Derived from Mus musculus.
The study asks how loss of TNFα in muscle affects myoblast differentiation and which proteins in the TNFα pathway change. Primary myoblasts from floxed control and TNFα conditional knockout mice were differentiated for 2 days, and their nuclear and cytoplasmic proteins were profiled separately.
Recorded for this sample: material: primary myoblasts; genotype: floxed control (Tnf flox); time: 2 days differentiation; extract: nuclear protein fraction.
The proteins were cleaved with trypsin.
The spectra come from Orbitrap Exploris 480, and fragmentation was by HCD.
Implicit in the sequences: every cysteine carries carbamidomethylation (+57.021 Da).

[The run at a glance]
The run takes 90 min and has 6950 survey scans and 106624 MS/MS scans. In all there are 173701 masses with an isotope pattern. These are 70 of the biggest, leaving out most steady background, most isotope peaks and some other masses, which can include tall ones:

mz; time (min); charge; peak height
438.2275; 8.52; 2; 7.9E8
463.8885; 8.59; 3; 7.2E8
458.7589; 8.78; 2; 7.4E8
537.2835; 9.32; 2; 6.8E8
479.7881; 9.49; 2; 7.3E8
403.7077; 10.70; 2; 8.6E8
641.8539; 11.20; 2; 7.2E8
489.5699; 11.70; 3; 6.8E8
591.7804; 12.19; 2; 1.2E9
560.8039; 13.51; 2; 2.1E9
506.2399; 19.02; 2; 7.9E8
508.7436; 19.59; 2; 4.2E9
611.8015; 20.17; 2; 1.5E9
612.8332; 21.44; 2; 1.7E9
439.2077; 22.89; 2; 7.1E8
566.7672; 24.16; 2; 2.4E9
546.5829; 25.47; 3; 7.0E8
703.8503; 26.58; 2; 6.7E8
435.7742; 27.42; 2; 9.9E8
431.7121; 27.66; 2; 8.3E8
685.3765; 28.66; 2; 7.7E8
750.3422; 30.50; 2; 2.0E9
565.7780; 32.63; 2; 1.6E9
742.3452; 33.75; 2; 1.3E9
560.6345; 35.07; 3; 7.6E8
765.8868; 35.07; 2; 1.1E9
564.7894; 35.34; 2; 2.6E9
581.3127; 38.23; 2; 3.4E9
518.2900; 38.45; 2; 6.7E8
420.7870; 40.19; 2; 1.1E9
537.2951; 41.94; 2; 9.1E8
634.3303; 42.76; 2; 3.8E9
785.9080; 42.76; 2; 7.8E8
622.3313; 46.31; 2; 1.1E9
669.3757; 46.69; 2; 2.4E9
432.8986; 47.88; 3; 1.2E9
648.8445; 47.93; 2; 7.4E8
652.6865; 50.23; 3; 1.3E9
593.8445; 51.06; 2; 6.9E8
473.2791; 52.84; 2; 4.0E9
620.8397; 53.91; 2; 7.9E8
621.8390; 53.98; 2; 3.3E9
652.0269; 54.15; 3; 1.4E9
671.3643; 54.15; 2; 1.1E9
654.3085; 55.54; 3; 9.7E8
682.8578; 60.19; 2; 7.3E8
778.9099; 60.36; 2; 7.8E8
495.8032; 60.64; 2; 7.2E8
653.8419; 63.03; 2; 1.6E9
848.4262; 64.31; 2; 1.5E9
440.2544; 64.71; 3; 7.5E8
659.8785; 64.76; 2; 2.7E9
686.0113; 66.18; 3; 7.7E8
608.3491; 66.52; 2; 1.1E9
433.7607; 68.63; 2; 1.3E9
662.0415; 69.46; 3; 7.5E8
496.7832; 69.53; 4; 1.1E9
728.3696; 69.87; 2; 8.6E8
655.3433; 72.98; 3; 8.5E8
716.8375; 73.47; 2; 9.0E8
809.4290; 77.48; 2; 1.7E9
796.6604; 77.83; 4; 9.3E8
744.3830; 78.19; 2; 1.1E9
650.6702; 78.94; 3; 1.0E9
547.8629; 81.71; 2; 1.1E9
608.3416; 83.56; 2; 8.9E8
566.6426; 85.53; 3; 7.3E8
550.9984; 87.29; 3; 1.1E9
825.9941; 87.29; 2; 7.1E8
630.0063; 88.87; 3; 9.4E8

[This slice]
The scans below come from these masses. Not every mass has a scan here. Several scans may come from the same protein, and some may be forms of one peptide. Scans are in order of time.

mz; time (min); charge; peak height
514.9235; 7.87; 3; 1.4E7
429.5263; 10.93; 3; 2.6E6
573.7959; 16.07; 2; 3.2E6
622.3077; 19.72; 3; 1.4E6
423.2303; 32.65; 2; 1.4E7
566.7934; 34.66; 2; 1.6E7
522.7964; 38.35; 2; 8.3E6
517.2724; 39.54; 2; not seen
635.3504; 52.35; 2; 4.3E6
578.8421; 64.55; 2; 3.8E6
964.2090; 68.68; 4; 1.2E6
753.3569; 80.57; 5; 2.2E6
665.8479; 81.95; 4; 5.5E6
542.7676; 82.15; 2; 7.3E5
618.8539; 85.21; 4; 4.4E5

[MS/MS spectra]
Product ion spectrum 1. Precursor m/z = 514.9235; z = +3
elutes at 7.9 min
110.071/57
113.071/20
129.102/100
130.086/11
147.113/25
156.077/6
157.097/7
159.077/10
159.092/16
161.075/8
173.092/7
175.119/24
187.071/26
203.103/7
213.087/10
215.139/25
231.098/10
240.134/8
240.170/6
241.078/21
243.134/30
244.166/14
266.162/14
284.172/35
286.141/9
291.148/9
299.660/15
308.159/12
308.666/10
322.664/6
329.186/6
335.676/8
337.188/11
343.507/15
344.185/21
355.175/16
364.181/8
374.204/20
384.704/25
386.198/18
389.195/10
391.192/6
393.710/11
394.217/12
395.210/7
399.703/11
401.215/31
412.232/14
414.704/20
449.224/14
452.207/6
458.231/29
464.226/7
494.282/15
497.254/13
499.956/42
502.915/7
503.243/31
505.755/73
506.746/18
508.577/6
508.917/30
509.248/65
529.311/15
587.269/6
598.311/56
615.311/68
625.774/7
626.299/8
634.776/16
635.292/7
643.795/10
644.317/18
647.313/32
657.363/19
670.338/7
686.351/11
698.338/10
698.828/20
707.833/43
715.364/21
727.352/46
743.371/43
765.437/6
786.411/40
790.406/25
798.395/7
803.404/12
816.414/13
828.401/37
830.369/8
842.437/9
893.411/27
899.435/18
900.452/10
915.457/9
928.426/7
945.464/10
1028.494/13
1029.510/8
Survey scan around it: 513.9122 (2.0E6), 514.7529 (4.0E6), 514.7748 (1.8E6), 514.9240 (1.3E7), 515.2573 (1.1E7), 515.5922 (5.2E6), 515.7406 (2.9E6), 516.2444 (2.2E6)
What each peak is: 147.113 is y1 +K, 284.172 is y2 +H, 412.232 is y3 +Q, 598.311 is y4 +W, 299.660 is y4(2+), 727.352 is y5 +E, 364.181 is y5(2+), 828.401 is y6 +T, 414.704 is y6(2+), 899.435 is y7 +A, 1028.494 is y8 +E, 643.795 is y10(2+) +EE, 707.833 is y11(2+) +K, 129.102 is b2(2+) +KK, 644.317 is b5 +EEE, 322.664 is b5(2+), 715.364 is b6 +A, 816.414 is b7 +T, 945.464 is b8 +E, 698.828 is b11(2+) +WQH, 130.086 is y1-17, 266.162 is y2-18, 395.210 is y3-17, 291.148 is y4-17(2+), 355.175 is y5-18(2+), 634.776 is y10-18(2+), 240.170 is b2-17, 698.338 is b6-17, 798.395 is b7-18, 399.703 is b7-18(2+), 928.426 is b8-17, 464.226 is b8-18(2+), 508.917 is parent-18(3+), 509.248 is parent-17(3+), 173.092 is int. AT, 203.103 is int. TE-28, 213.087 is int. TE-18, 231.098 is int. TE, 452.207 is int. WQH, 110.071 is imm H, 159.092 is imm W
Interpretation: KKEEEATEWQHK, 99%
Likely interfering peptide: LEEQKPER (2+, m/z 514.77): 175.119 is y1, 243.134 is b2, 401.215 is y3, 529.311 is y4, 786.411 is y6, 915.457 is y7

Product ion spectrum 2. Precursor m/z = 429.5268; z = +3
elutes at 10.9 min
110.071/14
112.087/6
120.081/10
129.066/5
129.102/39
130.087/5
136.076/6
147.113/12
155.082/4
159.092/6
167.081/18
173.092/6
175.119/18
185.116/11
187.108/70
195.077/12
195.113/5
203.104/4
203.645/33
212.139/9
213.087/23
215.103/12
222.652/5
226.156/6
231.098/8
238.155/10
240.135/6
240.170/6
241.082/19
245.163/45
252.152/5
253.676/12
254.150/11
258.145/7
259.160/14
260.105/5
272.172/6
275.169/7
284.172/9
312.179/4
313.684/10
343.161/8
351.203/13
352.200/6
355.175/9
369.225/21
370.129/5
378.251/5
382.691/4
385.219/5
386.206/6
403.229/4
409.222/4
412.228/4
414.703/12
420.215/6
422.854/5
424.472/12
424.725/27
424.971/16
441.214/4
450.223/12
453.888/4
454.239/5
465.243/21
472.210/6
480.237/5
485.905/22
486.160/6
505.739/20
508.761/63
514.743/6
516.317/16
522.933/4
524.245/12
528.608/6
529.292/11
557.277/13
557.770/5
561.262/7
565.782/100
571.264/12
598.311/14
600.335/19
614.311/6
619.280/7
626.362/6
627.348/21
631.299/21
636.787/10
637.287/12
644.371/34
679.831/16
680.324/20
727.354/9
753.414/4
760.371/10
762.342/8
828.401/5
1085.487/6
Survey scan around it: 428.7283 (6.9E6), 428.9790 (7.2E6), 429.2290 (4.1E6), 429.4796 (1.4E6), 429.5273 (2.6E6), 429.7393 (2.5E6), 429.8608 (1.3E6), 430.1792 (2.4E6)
Relative to scan 1, this peptide measures about 256.19 Da lighter. Shared peaks include scan 1's y1, y2, y3, y4, y5, y6 and y6(2+).
What each peak is: 147.113 is y1 +K, 284.172 is y2 +H, 412.228 is y3 +Q, 598.311 is y4 +W, 727.354 is y5 +E, 828.401 is y6 +T, 414.703 is y6(2+), 450.223 is y7(2+) +A, 514.743 is y8(2+) +E, 129.102 is y1-18, 130.087 is y1-17, 355.175 is y5-18(2+), 441.214 is y7-18(2+), 505.739 is y8-18(2+), 241.082 is b2-18, 370.129 is b3-18, 231.098 is a2, 110.071 is imm H, 159.092 is imm W
Interpretation: EEEATEWQHK, 90%

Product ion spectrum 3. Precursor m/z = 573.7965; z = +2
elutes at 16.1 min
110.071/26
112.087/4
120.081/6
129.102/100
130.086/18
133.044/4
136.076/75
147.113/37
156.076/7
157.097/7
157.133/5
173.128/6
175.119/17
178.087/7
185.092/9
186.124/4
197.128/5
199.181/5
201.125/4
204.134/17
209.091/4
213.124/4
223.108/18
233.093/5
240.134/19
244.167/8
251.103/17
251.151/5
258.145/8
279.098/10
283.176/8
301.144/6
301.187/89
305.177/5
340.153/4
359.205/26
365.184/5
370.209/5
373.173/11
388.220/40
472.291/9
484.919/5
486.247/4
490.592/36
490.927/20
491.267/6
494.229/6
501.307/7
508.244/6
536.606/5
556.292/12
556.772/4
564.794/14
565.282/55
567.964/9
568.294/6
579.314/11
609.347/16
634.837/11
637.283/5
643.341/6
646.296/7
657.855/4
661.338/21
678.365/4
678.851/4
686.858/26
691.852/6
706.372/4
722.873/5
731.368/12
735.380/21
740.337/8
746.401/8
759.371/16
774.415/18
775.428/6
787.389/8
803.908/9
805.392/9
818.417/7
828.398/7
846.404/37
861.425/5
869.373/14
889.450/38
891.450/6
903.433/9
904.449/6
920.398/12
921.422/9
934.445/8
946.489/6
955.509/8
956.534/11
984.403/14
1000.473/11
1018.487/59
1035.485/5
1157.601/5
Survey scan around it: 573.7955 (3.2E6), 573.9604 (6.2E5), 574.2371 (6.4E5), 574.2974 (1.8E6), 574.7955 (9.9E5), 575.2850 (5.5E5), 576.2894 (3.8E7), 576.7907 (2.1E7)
What each peak is: 147.113 is y1 +K, 204.134 is y2 +G, 301.187 is y3 +P, 388.220 is y4 +S, 501.307 is y5 +I, 251.151 is y5(2+), 661.338 is y6 +C, 774.415 is y7 +L, 889.450 is y8 +D, 1018.487 is y9 +E, 258.145 is b2 +KE, 373.173 is b3 +D, 646.296 is b5 +LC, 759.371 is b6 +I, 846.404 is b7 +S, 1000.473 is b9 +PG, 129.102 is y1-18, 130.086 is y1-17, 186.124 is y2-18, 283.176 is y3-18, 370.209 is y4-18, 240.134 is b2-18, 828.398 is b7-18, 564.794 is parent-18(2+), 565.282 is parent-17(2+), 133.044 is imm C(cam)
Interpretation: KEDLCISPGK, 99%

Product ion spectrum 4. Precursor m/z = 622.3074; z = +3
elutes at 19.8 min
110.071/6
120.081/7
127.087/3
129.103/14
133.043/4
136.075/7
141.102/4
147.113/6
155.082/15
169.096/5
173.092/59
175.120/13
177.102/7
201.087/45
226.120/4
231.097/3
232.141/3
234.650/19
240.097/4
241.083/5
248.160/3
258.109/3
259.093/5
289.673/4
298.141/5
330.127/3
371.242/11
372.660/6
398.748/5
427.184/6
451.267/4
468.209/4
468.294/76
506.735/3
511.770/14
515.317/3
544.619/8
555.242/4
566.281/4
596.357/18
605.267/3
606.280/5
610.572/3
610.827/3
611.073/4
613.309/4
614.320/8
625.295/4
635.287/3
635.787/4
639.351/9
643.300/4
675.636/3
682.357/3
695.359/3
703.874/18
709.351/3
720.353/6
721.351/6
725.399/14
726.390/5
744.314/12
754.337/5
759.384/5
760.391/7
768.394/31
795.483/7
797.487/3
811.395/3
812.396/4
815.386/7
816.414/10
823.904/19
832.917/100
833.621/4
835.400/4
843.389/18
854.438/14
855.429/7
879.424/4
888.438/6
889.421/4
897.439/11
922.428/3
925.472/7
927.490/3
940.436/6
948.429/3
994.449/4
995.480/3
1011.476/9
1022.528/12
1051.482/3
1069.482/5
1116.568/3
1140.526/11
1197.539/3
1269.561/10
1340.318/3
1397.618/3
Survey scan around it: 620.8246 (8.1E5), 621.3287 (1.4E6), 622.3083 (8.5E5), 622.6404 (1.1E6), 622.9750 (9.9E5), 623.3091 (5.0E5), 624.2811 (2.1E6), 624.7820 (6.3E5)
What each peak is: 175.120 is y1 +R, 371.242 is y3 +PV, 468.294 is y4 +P, 234.650 is y4(2+), 596.357 is y5 +Q, 725.399 is y6 +E, 854.438 is y7 +E, 925.472 is y8 +A, 1022.528 is y9 +P, 511.770 is y9(2+), 639.351 is y11(2+) +RV, 703.874 is y12(2+) +E, 768.394 is y13(2+) +E, 832.917 is y14(2+) +E, 897.439 is y15(2+) +E, 201.087 is b2 +AE, 330.127 is b3 +E, 744.314 is b6 +EER, 372.660 is b6(2+), 843.389 is b7 +V, 940.436 is b8 +P, 1011.476 is b9 +A, 1140.526 is b10 +E, 1269.561 is b11 +E, 635.287 is b11(2+), 1397.618 is b12 +Q, 451.267 is y4-17, 695.359 is y12-17(2+), 759.384 is y13-18(2+), 823.904 is y14-18(2+), 888.438 is y15-18(2+), 922.428 is b8-18, 994.449 is b9-17, 173.092 is a2, 815.386 is a7, 141.102 is int. PA-28, 169.096 is int. PA, 226.120 is int. QP, 231.097 is int. EE-28, 240.097 is int. EQ-18, 241.083 is int. EE-18, 258.109 is int. EQ, 259.093 is int. EE, 298.141 is int. PAE, 427.184 is int. PAEE, 555.242 is int. PAEEQ, 635.787 is b11(2+) isotope
Interpretation: AEEEERVPAEEQPPVR, 99%

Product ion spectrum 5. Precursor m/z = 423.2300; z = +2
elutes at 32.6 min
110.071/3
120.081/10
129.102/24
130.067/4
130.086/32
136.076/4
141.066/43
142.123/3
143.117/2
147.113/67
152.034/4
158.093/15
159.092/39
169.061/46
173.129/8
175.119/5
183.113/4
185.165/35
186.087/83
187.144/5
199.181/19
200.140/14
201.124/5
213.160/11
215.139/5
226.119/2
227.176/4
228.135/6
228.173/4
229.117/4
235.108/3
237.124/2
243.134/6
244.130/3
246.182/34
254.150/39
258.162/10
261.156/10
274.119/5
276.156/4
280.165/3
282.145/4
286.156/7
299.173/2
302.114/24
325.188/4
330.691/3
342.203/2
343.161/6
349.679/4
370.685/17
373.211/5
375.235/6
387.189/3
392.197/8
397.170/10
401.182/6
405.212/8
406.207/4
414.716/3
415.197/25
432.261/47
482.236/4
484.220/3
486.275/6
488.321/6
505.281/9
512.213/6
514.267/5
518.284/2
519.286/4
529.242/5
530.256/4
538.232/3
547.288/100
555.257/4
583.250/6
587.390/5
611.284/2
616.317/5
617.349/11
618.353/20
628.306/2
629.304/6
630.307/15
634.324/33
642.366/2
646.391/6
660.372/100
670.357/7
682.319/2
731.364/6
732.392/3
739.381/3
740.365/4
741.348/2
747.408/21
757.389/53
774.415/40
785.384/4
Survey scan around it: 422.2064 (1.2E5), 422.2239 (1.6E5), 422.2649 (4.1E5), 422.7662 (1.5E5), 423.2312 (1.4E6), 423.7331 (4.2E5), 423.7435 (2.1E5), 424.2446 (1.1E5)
What each peak is: 147.113 is y1 +K, 246.182 is y2 +V, 432.261 is y3 +W, 547.288 is y4 +D, 660.372 is y5 +I, 330.691 is y5(2+), 774.415 is y6 +N, 186.087 is b2 +AN, 299.173 is b3 +I, 129.102 is y1-18, 130.086 is y1-17, 228.173 is y2-18, 530.256 is y4-17, 642.366 is y5-18, 757.389 is y6-17, 169.061 is b2-17, 282.145 is b3-17, 397.170 is b4-17, 583.250 is b5-17, 682.319 is b6-17, 158.093 is a2, 414.716 is parent-17(2+), 200.140 is int. NI-28, 201.124 is int. ID-28, 228.135 is int. NI, 229.117 is int. ID, 258.162 is int. WV-28, 274.119 is int. DW-28, 286.156 is int. WV, 302.114 is int. DW, 343.161 is int. NID, 401.182 is int. DWV, 415.197 is int. IDW, 514.267 is int. IDWV, 529.242 is int. NIDW, 159.092 is imm W
Interpretation: ANIDWVK, 99%

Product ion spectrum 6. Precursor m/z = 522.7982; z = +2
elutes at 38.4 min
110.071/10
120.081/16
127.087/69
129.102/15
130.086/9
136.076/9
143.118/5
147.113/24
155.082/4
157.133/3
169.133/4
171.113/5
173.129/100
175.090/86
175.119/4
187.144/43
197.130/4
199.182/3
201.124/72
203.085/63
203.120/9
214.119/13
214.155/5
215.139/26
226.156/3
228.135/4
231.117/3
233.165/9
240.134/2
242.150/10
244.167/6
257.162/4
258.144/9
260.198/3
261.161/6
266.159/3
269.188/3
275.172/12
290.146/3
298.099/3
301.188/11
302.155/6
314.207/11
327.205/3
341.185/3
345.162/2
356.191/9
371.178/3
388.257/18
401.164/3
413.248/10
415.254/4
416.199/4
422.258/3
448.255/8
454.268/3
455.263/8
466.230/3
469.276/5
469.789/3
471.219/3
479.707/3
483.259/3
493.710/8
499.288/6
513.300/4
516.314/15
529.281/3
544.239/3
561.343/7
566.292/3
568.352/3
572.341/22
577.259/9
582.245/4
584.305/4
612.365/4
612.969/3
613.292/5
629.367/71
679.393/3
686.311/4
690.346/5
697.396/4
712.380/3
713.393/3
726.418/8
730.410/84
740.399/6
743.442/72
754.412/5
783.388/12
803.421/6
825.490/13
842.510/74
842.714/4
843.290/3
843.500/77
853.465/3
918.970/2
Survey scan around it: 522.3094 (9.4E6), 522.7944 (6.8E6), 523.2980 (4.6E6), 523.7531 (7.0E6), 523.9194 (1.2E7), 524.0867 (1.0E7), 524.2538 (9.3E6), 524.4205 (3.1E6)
What each peak is: 147.113 is y1 +K, 275.172 is y2 +Q, 388.257 is y3 +I, 516.314 is y4 +Q, 743.442 is y6 +NL, 842.510 is y7 +V, 203.085 is b2 +AM, 302.155 is b3 +V, 416.199 is b4 +N, 529.281 is b5 +L, 129.102 is y1-18, 130.086 is y1-17, 257.162 is y2-18, 258.144 is y2-17, 499.288 is y4-17, 726.418 is y6-17, 825.490 is y7-17, 413.248 is y7-17(2+), 175.090 is a2, 327.205 is int. VNL, 345.162 is int. MVN, 356.191 is int. NLQ, 455.263 is int. VNLQ, 469.276 is int. NLQI
Interpretation: AMVNLQIQK, 99%

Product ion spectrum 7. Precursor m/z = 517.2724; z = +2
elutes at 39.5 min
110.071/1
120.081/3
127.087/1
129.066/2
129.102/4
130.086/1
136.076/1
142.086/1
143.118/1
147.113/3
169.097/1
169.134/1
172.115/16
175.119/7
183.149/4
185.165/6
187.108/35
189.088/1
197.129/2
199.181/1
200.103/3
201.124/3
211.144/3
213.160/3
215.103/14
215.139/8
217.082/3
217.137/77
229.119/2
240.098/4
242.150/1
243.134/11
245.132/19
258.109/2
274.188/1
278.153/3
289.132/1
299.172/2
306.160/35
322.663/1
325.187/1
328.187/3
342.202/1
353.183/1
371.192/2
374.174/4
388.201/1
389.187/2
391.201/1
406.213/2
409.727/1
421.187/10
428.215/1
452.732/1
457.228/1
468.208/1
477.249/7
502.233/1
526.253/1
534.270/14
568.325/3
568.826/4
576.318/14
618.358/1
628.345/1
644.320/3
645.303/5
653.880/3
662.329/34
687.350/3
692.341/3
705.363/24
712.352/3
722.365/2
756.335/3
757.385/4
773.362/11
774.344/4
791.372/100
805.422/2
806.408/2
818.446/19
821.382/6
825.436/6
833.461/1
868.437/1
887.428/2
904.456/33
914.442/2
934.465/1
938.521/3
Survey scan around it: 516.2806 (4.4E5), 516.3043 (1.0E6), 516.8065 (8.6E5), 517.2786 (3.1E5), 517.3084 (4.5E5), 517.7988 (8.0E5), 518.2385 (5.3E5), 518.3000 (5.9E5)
What each peak is: 147.113 is y1 +K, 477.249 is y4 +CGL, 705.363 is y6 +DL, 353.183 is y6(2+), 242.150 is b2 +QL, 774.344 is b7, 887.428 is b8 +L, 129.102 is y1-18, 130.086 is y1-17, 687.350 is y6-18, 756.335 is b7-18
Interpretation: QLSDLCGLK, 70%
Likely interfering peptide: MLEQLDMR (2+, m/z 518.25): 175.119 is y1, 245.132 is b2, 306.160 is y2, 374.174 is b3, 421.187 is y3, 502.233 is b4, 534.270 is y4, 662.329 is y5, 791.372 is y6, 904.456 is y7

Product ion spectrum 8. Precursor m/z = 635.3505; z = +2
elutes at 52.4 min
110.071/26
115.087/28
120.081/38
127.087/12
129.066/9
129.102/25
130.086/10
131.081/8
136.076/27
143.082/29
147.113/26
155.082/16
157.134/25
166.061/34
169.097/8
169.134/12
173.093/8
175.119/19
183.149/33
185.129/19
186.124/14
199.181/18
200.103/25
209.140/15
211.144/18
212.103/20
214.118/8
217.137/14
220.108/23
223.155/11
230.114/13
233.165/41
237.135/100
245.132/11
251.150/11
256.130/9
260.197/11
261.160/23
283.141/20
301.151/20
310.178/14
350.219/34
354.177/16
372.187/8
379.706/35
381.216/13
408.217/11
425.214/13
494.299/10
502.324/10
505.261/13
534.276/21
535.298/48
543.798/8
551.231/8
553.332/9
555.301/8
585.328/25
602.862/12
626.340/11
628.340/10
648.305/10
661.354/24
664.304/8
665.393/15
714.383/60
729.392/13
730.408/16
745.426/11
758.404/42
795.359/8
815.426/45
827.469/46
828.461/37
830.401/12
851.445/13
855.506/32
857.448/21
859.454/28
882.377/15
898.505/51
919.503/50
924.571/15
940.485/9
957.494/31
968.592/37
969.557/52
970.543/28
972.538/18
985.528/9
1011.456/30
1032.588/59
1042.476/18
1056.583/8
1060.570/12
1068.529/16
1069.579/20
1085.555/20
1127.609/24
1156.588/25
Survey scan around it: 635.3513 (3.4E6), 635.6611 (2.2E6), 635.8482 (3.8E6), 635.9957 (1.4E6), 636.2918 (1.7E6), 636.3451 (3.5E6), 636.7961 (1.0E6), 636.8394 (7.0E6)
What each peak is: 147.113 is y1 +K, 310.178 is y2 +Y, 381.216 is y3 +A, 494.299 is y4 +L, 714.383 is y6 +GY, 827.469 is y7 +L, 898.505 is y8 +A, 1127.609 is y11 +GTA, 143.082 is b2 +AA, 200.103 is b3 +G, 301.151 is b4 +T, 372.187 is b5 +A, 129.102 is y1-18, 130.086 is y1-17, 555.301 is y11-18(2+), 283.141 is b4-18, 354.177 is b5-18, 425.214 is b6-18, 115.087 is a2, 626.340 is parent-18(2+), 212.103 is int. AGT-18, 230.114 is int. AGT, 136.076 is imm Y
Interpretation: AAGTAALGYLAYK, 90%

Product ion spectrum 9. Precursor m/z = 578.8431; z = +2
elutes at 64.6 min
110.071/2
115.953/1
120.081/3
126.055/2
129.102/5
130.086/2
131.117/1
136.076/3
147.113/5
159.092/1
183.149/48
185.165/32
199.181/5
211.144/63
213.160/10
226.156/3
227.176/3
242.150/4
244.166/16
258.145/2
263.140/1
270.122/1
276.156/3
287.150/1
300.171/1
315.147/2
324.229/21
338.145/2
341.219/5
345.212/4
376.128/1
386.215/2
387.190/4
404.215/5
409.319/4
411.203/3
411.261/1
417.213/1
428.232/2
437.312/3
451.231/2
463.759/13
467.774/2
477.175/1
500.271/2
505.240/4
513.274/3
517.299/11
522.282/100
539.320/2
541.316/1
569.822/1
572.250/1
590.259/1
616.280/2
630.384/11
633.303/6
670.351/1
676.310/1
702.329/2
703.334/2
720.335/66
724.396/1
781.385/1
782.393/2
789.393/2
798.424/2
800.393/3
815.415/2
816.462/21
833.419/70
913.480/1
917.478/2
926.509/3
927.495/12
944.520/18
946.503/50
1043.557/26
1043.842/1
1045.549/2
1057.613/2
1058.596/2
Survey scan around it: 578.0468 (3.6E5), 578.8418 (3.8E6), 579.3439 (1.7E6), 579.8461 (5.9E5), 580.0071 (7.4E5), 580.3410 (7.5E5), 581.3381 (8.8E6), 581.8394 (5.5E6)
What each peak is: 147.113 is y1 +K, 276.156 is y2 +E, 404.215 is y3 +Q, 517.299 is y4 +L, 630.384 is y5 +L, 816.462 is y6 +W, 944.520 is y7 +Q, 1057.613 is y8 +I, 213.160 is b2 +VI, 341.219 is b3 +Q, 129.102 is y1-18, 130.086 is y1-17, 258.145 is y2-18, 387.190 is y3-17, 500.271 is y4-17, 926.509 is y7-18, 927.495 is y7-17, 463.759 is y7-18(2+), 185.165 is a2, 428.232 is int. IQW, 541.316 is int. IQWL, 159.092 is imm W
Interpretation: VIQWLLQEK, 99%

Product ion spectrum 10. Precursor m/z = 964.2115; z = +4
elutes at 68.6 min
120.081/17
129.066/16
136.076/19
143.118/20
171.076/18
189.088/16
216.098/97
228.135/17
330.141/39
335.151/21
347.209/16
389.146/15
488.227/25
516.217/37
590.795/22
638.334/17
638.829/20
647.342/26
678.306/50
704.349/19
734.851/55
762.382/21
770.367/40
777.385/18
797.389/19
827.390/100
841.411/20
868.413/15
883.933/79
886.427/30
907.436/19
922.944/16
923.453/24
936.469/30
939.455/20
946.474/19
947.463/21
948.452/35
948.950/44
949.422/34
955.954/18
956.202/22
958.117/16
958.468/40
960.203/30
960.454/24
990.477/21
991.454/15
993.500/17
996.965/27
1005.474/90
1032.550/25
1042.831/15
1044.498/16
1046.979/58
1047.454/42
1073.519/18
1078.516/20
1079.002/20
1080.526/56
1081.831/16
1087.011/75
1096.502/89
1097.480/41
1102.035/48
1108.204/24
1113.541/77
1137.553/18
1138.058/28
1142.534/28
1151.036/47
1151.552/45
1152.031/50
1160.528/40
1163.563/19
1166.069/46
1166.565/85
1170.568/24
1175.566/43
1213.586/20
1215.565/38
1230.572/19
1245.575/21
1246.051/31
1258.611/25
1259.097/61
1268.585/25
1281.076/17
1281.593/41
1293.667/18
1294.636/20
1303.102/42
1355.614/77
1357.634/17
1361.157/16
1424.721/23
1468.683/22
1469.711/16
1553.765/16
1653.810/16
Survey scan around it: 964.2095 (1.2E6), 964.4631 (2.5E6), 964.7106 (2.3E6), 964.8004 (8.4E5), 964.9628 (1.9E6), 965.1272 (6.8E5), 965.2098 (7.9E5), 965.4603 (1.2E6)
What each peak is: 335.151 is y2 +CR, 762.382 is y6, 936.469 is y8 +SS, 1096.502 is y9 +C, 1268.585 is y11 +TA, 1355.614 is y12 +S, 678.306 is y12(2+), 1468.683 is y13 +I, 734.851 is y13(2+), 770.367 is y14(2+) +A, 827.390 is y15(2+) +N, 883.933 is y16(2+) +I, 948.452 is y17(2+) +E, 1005.474 is y18(2+) +N, 1087.011 is y19(2+) +Y, 1151.036 is y20(2+) +Q, 1215.565 is y21(2+) +E, 1281.076 is y22(2+) +M, 958.117 is y25(3+) +PTL, 990.477 is y26(3+) +P, 1080.526 is y28(3+) +NR, 1113.541 is y29(3+) +V, 1175.566 is y30(3+) +W, 1213.586 is y31(3+) +N, 216.098 is b2 +TN, 330.141 is b3 +N, 516.217 is b4 +W, 590.795 is b10(2+), 1293.667 is b11 +L, 647.342 is b11(2+), 1424.721 is b12 +M, 1553.765 is b13 +E, 777.385 is b13(2+), 841.411 is b14(2+) +Q, 922.944 is b15(2+) +Y, 1044.498 is b17(2+) +NE, 939.455 is y17-18(2+), 996.965 is y18-17(2+), 1142.534 is y20-17(2+), 868.413 is b7-17, 1163.563 is b10-17, 638.334 is b11-18(2+), 638.829 is b11-17(2+), 704.349 is b12-17(2+), 488.227 is a4, 171.076 is int. ST-18, 189.088 is int. ST, 228.135 is int. IN, 136.076 is imm Y, 923.453 is b15(2+) isotope, 948.950 is y17(2+) isotope
Interpretation: TNNWVNRPPTLMEQYNEINAISTACSSGLKECR, 99%

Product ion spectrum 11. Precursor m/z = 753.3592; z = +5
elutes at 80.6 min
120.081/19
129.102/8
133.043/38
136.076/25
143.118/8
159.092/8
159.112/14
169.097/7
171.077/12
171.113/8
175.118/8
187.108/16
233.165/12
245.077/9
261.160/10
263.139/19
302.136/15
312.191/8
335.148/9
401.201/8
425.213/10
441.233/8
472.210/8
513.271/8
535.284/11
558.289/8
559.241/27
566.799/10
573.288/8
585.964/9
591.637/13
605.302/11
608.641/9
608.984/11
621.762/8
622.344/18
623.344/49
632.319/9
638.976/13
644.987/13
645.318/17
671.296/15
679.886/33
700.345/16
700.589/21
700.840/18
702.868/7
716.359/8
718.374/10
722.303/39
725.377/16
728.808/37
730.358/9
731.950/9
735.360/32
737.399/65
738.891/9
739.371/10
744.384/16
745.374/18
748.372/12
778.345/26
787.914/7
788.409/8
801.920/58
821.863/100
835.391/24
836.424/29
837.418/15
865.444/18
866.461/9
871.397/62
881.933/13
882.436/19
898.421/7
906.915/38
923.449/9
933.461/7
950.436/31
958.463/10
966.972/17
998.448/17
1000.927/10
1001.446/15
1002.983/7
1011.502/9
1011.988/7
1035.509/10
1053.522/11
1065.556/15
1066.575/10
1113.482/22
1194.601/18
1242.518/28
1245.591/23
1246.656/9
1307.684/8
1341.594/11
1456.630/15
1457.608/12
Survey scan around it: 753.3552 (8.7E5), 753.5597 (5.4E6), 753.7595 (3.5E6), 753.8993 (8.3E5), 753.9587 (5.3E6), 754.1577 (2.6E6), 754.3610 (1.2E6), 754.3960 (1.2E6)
What each peak is: 175.118 is y1 +R, 335.148 is y2 +C, 472.210 is y3 +H, 559.241 is y4 +S, 722.303 is y5 +Y, 835.391 is y6 +I, 998.448 is y7 +Y, 1113.482 is y8 +D, 1242.518 is y9 +E, 621.762 is y9(2+), 1341.594 is y10 +V, 671.296 is y10(2+), 1456.630 is y11 +D, 728.808 is y11(2+), 778.345 is y12(2+) +V, 821.863 is y13(2+) +S, 871.397 is y14(2+) +V, 906.915 is y15(2+) +A, 950.436 is y16(2+) +S, 261.160 is b2 +LF, 566.799 is b9(2+), 623.344 is b10(2+) +I, 679.886 is b11(2+) +L, 737.399 is b12(2+) +D, 801.920 is b13(2+) +E, 881.933 is b14(2+) +C, 1011.502 is b17(2+) +TSA, 558.289 is b9-17(2+), 923.449 is b15-18(2+), 966.972 is b16-18(2+), 1002.983 is b17-17(2+), 233.165 is a2, 143.118 is int. AV-28, 159.112 is int. VS-28, 169.097 is int. VS-18, 171.113 is int. AV, 187.108 is int. VS, 245.077 is int. DE, 302.136 is int. SVD, 401.201 is int. VSVD, 120.081 is imm F, 133.043 is imm C(cam), 136.076 is imm Y, 882.436 is b14(2+) isotope
Interpretation: LFYHKPQFAILDECTSAVSVDVEDYIYSHCR, 99%
Likely interfering peptide: TPIESLFIEATER (2+, m/z 753.40): 312.191 is b3, 441.233 is b4, 718.374 is y6, 865.444 is y7, 1065.556 is y9, 1194.601 is y10, 1307.684 is y11

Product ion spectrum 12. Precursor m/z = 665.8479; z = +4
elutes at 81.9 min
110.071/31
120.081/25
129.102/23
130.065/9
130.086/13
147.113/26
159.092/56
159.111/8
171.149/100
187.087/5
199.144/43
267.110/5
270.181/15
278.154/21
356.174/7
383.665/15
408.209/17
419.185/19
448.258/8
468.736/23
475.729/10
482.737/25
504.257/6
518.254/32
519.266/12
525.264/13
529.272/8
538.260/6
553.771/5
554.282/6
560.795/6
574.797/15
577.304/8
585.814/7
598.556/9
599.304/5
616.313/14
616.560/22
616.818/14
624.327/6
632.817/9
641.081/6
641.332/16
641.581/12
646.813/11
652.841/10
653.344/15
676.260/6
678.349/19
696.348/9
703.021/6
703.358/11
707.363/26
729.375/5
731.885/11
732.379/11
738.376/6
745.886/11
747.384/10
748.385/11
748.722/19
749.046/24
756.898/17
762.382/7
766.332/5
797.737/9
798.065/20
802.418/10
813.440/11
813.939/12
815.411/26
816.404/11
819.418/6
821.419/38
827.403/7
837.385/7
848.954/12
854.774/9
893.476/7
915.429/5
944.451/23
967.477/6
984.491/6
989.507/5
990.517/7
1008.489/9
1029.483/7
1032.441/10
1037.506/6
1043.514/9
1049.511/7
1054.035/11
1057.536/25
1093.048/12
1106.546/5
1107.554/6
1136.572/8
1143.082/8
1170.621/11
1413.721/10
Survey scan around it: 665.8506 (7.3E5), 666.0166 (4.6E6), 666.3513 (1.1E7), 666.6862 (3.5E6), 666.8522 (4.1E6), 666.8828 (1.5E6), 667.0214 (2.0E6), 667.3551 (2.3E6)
What each peak is: 147.113 is y1 +K, 278.154 is y2 +M, 448.258 is y4 +AV, 577.304 is y5 +E, 678.349 is y6 +T, 815.411 is y7 +H, 408.209 is y7(2+), 944.451 is y8 +E, 1057.536 is y9 +L, 529.272 is y9(2+), 1170.621 is y10 +L, 585.814 is y10(2+), 1413.721 is y12 +GW, 707.363 is y12(2+), 756.898 is y13(2+) +V, 813.440 is y14(2+) +L, 848.954 is y15(2+) +A, 989.507 is y18(2+) +SGH, 1054.035 is y19(2+) +E, 703.021 is y19(3+), 797.737 is y21(3+) +FH, 598.556 is y21(4+), 821.419 is y22(3+) +A, 616.313 is y22(4+), 641.081 is y23(4+) +V, 199.144 is b2 +VV, 270.181 is b3 +A, 827.403 is b8, 482.737 is b9(2+) +H, 518.254 is b10(2+) +A, 574.797 is b11(2+) +L, 624.327 is b12(2+) +V, 652.841 is b13(2+) +G, 745.886 is b14(2+) +W, 802.418 is b15(2+) +L, 738.376 is b20(3+), 129.102 is y1-18, 130.086 is y1-17, 748.385 is y13-17(2+), 171.149 is a2, 267.110 is int. HE, 356.174 is int. AFH, 110.071 is imm H, 120.081 is imm F, 159.092 is imm W, 616.560 is y22(4+) isotope, 641.332 is y23(4+) isotope, 641.581 is y23(4+) 2nd isotope, 653.344 is b13(2+) isotope, 703.358 is y19(3+) isotope, 798.065 is y21(3+) isotope, 813.939 is y14(2+) isotope
Interpretation: VVAFHESGHALVGWLLEHTEAVMK, 99%

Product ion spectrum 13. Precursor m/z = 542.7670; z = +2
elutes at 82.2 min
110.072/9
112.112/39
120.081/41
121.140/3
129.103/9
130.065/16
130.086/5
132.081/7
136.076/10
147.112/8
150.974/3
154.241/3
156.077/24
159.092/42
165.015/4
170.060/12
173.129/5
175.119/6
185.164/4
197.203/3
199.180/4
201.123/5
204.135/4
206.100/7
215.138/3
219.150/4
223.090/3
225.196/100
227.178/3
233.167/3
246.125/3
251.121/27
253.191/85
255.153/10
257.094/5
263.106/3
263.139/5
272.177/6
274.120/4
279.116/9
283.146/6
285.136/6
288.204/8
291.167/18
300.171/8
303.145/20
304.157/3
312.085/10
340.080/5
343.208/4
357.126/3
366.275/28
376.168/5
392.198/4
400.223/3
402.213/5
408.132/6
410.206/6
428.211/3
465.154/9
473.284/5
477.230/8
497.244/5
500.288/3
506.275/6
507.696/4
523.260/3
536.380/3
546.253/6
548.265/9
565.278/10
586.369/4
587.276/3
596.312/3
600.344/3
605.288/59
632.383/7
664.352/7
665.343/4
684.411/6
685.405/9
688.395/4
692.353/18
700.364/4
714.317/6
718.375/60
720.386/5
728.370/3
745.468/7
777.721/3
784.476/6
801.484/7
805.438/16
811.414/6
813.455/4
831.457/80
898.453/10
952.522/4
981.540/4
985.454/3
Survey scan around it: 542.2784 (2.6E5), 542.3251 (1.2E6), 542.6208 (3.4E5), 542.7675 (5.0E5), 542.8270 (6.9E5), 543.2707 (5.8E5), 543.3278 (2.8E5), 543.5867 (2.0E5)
What each peak is: 156.077 is y1 +H, 303.145 is y2 +F, 402.213 is y3 +V, 565.278 is y4 +Y, 283.146 is y4(2+), 664.352 is y5 +V, 811.414 is y6 +F, 898.453 is y7 +S, 274.120 is b2 +WS, 285.136 is y2-18, 246.125 is a2, 110.072 is imm H, 120.081 is imm F, 136.076 is imm Y, 159.092 is imm W
Interpretation: WSFVYVFH, 95%

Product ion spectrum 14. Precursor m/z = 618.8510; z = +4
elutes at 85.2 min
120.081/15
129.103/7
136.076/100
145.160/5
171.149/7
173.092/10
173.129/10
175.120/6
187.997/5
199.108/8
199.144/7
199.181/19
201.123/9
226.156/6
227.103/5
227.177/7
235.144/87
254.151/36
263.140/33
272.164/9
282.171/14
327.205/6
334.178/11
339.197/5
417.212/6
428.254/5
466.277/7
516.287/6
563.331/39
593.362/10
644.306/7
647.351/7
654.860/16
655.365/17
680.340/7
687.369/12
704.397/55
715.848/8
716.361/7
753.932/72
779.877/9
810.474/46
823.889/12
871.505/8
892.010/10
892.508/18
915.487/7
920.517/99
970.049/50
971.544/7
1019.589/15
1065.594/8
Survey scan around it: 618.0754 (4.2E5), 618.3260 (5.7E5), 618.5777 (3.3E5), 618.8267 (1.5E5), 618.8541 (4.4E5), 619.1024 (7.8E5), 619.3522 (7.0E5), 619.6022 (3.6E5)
What each peak is: 175.120 is y1 +R, 593.362 is y5, 654.860 is y11(2+), 753.932 is y13(2+) +VV, 810.474 is y14(2+) +L, 892.010 is y15(2+) +Y, 920.517 is y16(2+) +G, 970.049 is y17(2+) +V, 1019.589 is y18(2+) +V, 263.140 is b2 +YV, 334.178 is b3 +A, 1065.594 is b10, 704.397 is b13(2+) +VSR, 417.212 is b4-18, 516.287 is b5-18, 235.144 is a2, 171.149 is int. VV-28, 173.092 is int. AT, 173.129 is int. TV-28, 199.144 is int. VV, 201.123 is int. TV, 120.081 is imm F, 136.076 is imm Y, 655.365 is y11(2+) isotope, 892.508 is y15(2+) isotope
Interpretation: YVATVVGYLVVSRPFLDLAHPR, 99%

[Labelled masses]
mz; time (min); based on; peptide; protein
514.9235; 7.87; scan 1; KKEEEATEWQHK; Rdx
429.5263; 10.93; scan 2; EEEATEWQHK; Rdx
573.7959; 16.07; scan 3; KEDLCISPGK; Exosc8
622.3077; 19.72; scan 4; AEEEERVPAEEQPPVR; Atf7ip
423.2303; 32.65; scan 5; ANIDWVK; Anpep
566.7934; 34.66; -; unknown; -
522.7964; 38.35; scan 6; AMVNLQIQK; Cisd1
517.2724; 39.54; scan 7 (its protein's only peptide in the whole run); QLSDLCGLK (uncertain); Usp32, if the peptide is right (rests on one peptide)
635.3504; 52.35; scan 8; AAGTAALGYLAYK; Cisd1
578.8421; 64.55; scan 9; VIQWLLQEK; Atf7ip
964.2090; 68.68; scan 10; TNNWVNRPPTLMEQYNEINAISTACSSGLKECR; Anpep
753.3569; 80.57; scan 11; LFYHKPQFAILDECTSAVSVDVEDYIYSHCR; Abcd3
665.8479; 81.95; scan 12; VVAFHESGHALVGWLLEHTEAVMK; Spg7
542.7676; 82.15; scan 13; WSFVYVFH; Gpnmb
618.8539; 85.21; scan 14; YVATVVGYLVVSRPFLDLAHPR; Abcd3

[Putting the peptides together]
- Scans 1 and 2: 2 peptides of Radixin (Rdx, P26043). These scans cover residues 437-448 of its 583 residues.
- Scans 4 and 9: 2 peptides of Activating transcription factor 7-interacting protein 1 (Atf7ip, Q7TT18). These scans cover residues 567-582 and 632-640 of its 1306 residues.
- Scans 5 and 10: 2 peptides of Aminopeptidase N (Anpep, P97449). These scans cover residues 736-768 and 945-951 of its 966 residues.
- Scans 6 and 8: 2 peptides of CDGSH iron-sulfur domain-containing protein 1 (Cisd1, Q91WS0). These scans cover residues 20-32 and 43-51 of its 108 residues.
- Scans 11 and 14: 2 peptides of ATP-binding cassette sub-family D member 3 (Abcd3, P55096). These scans cover residues 323-344 and 584-614 of its 659 residues.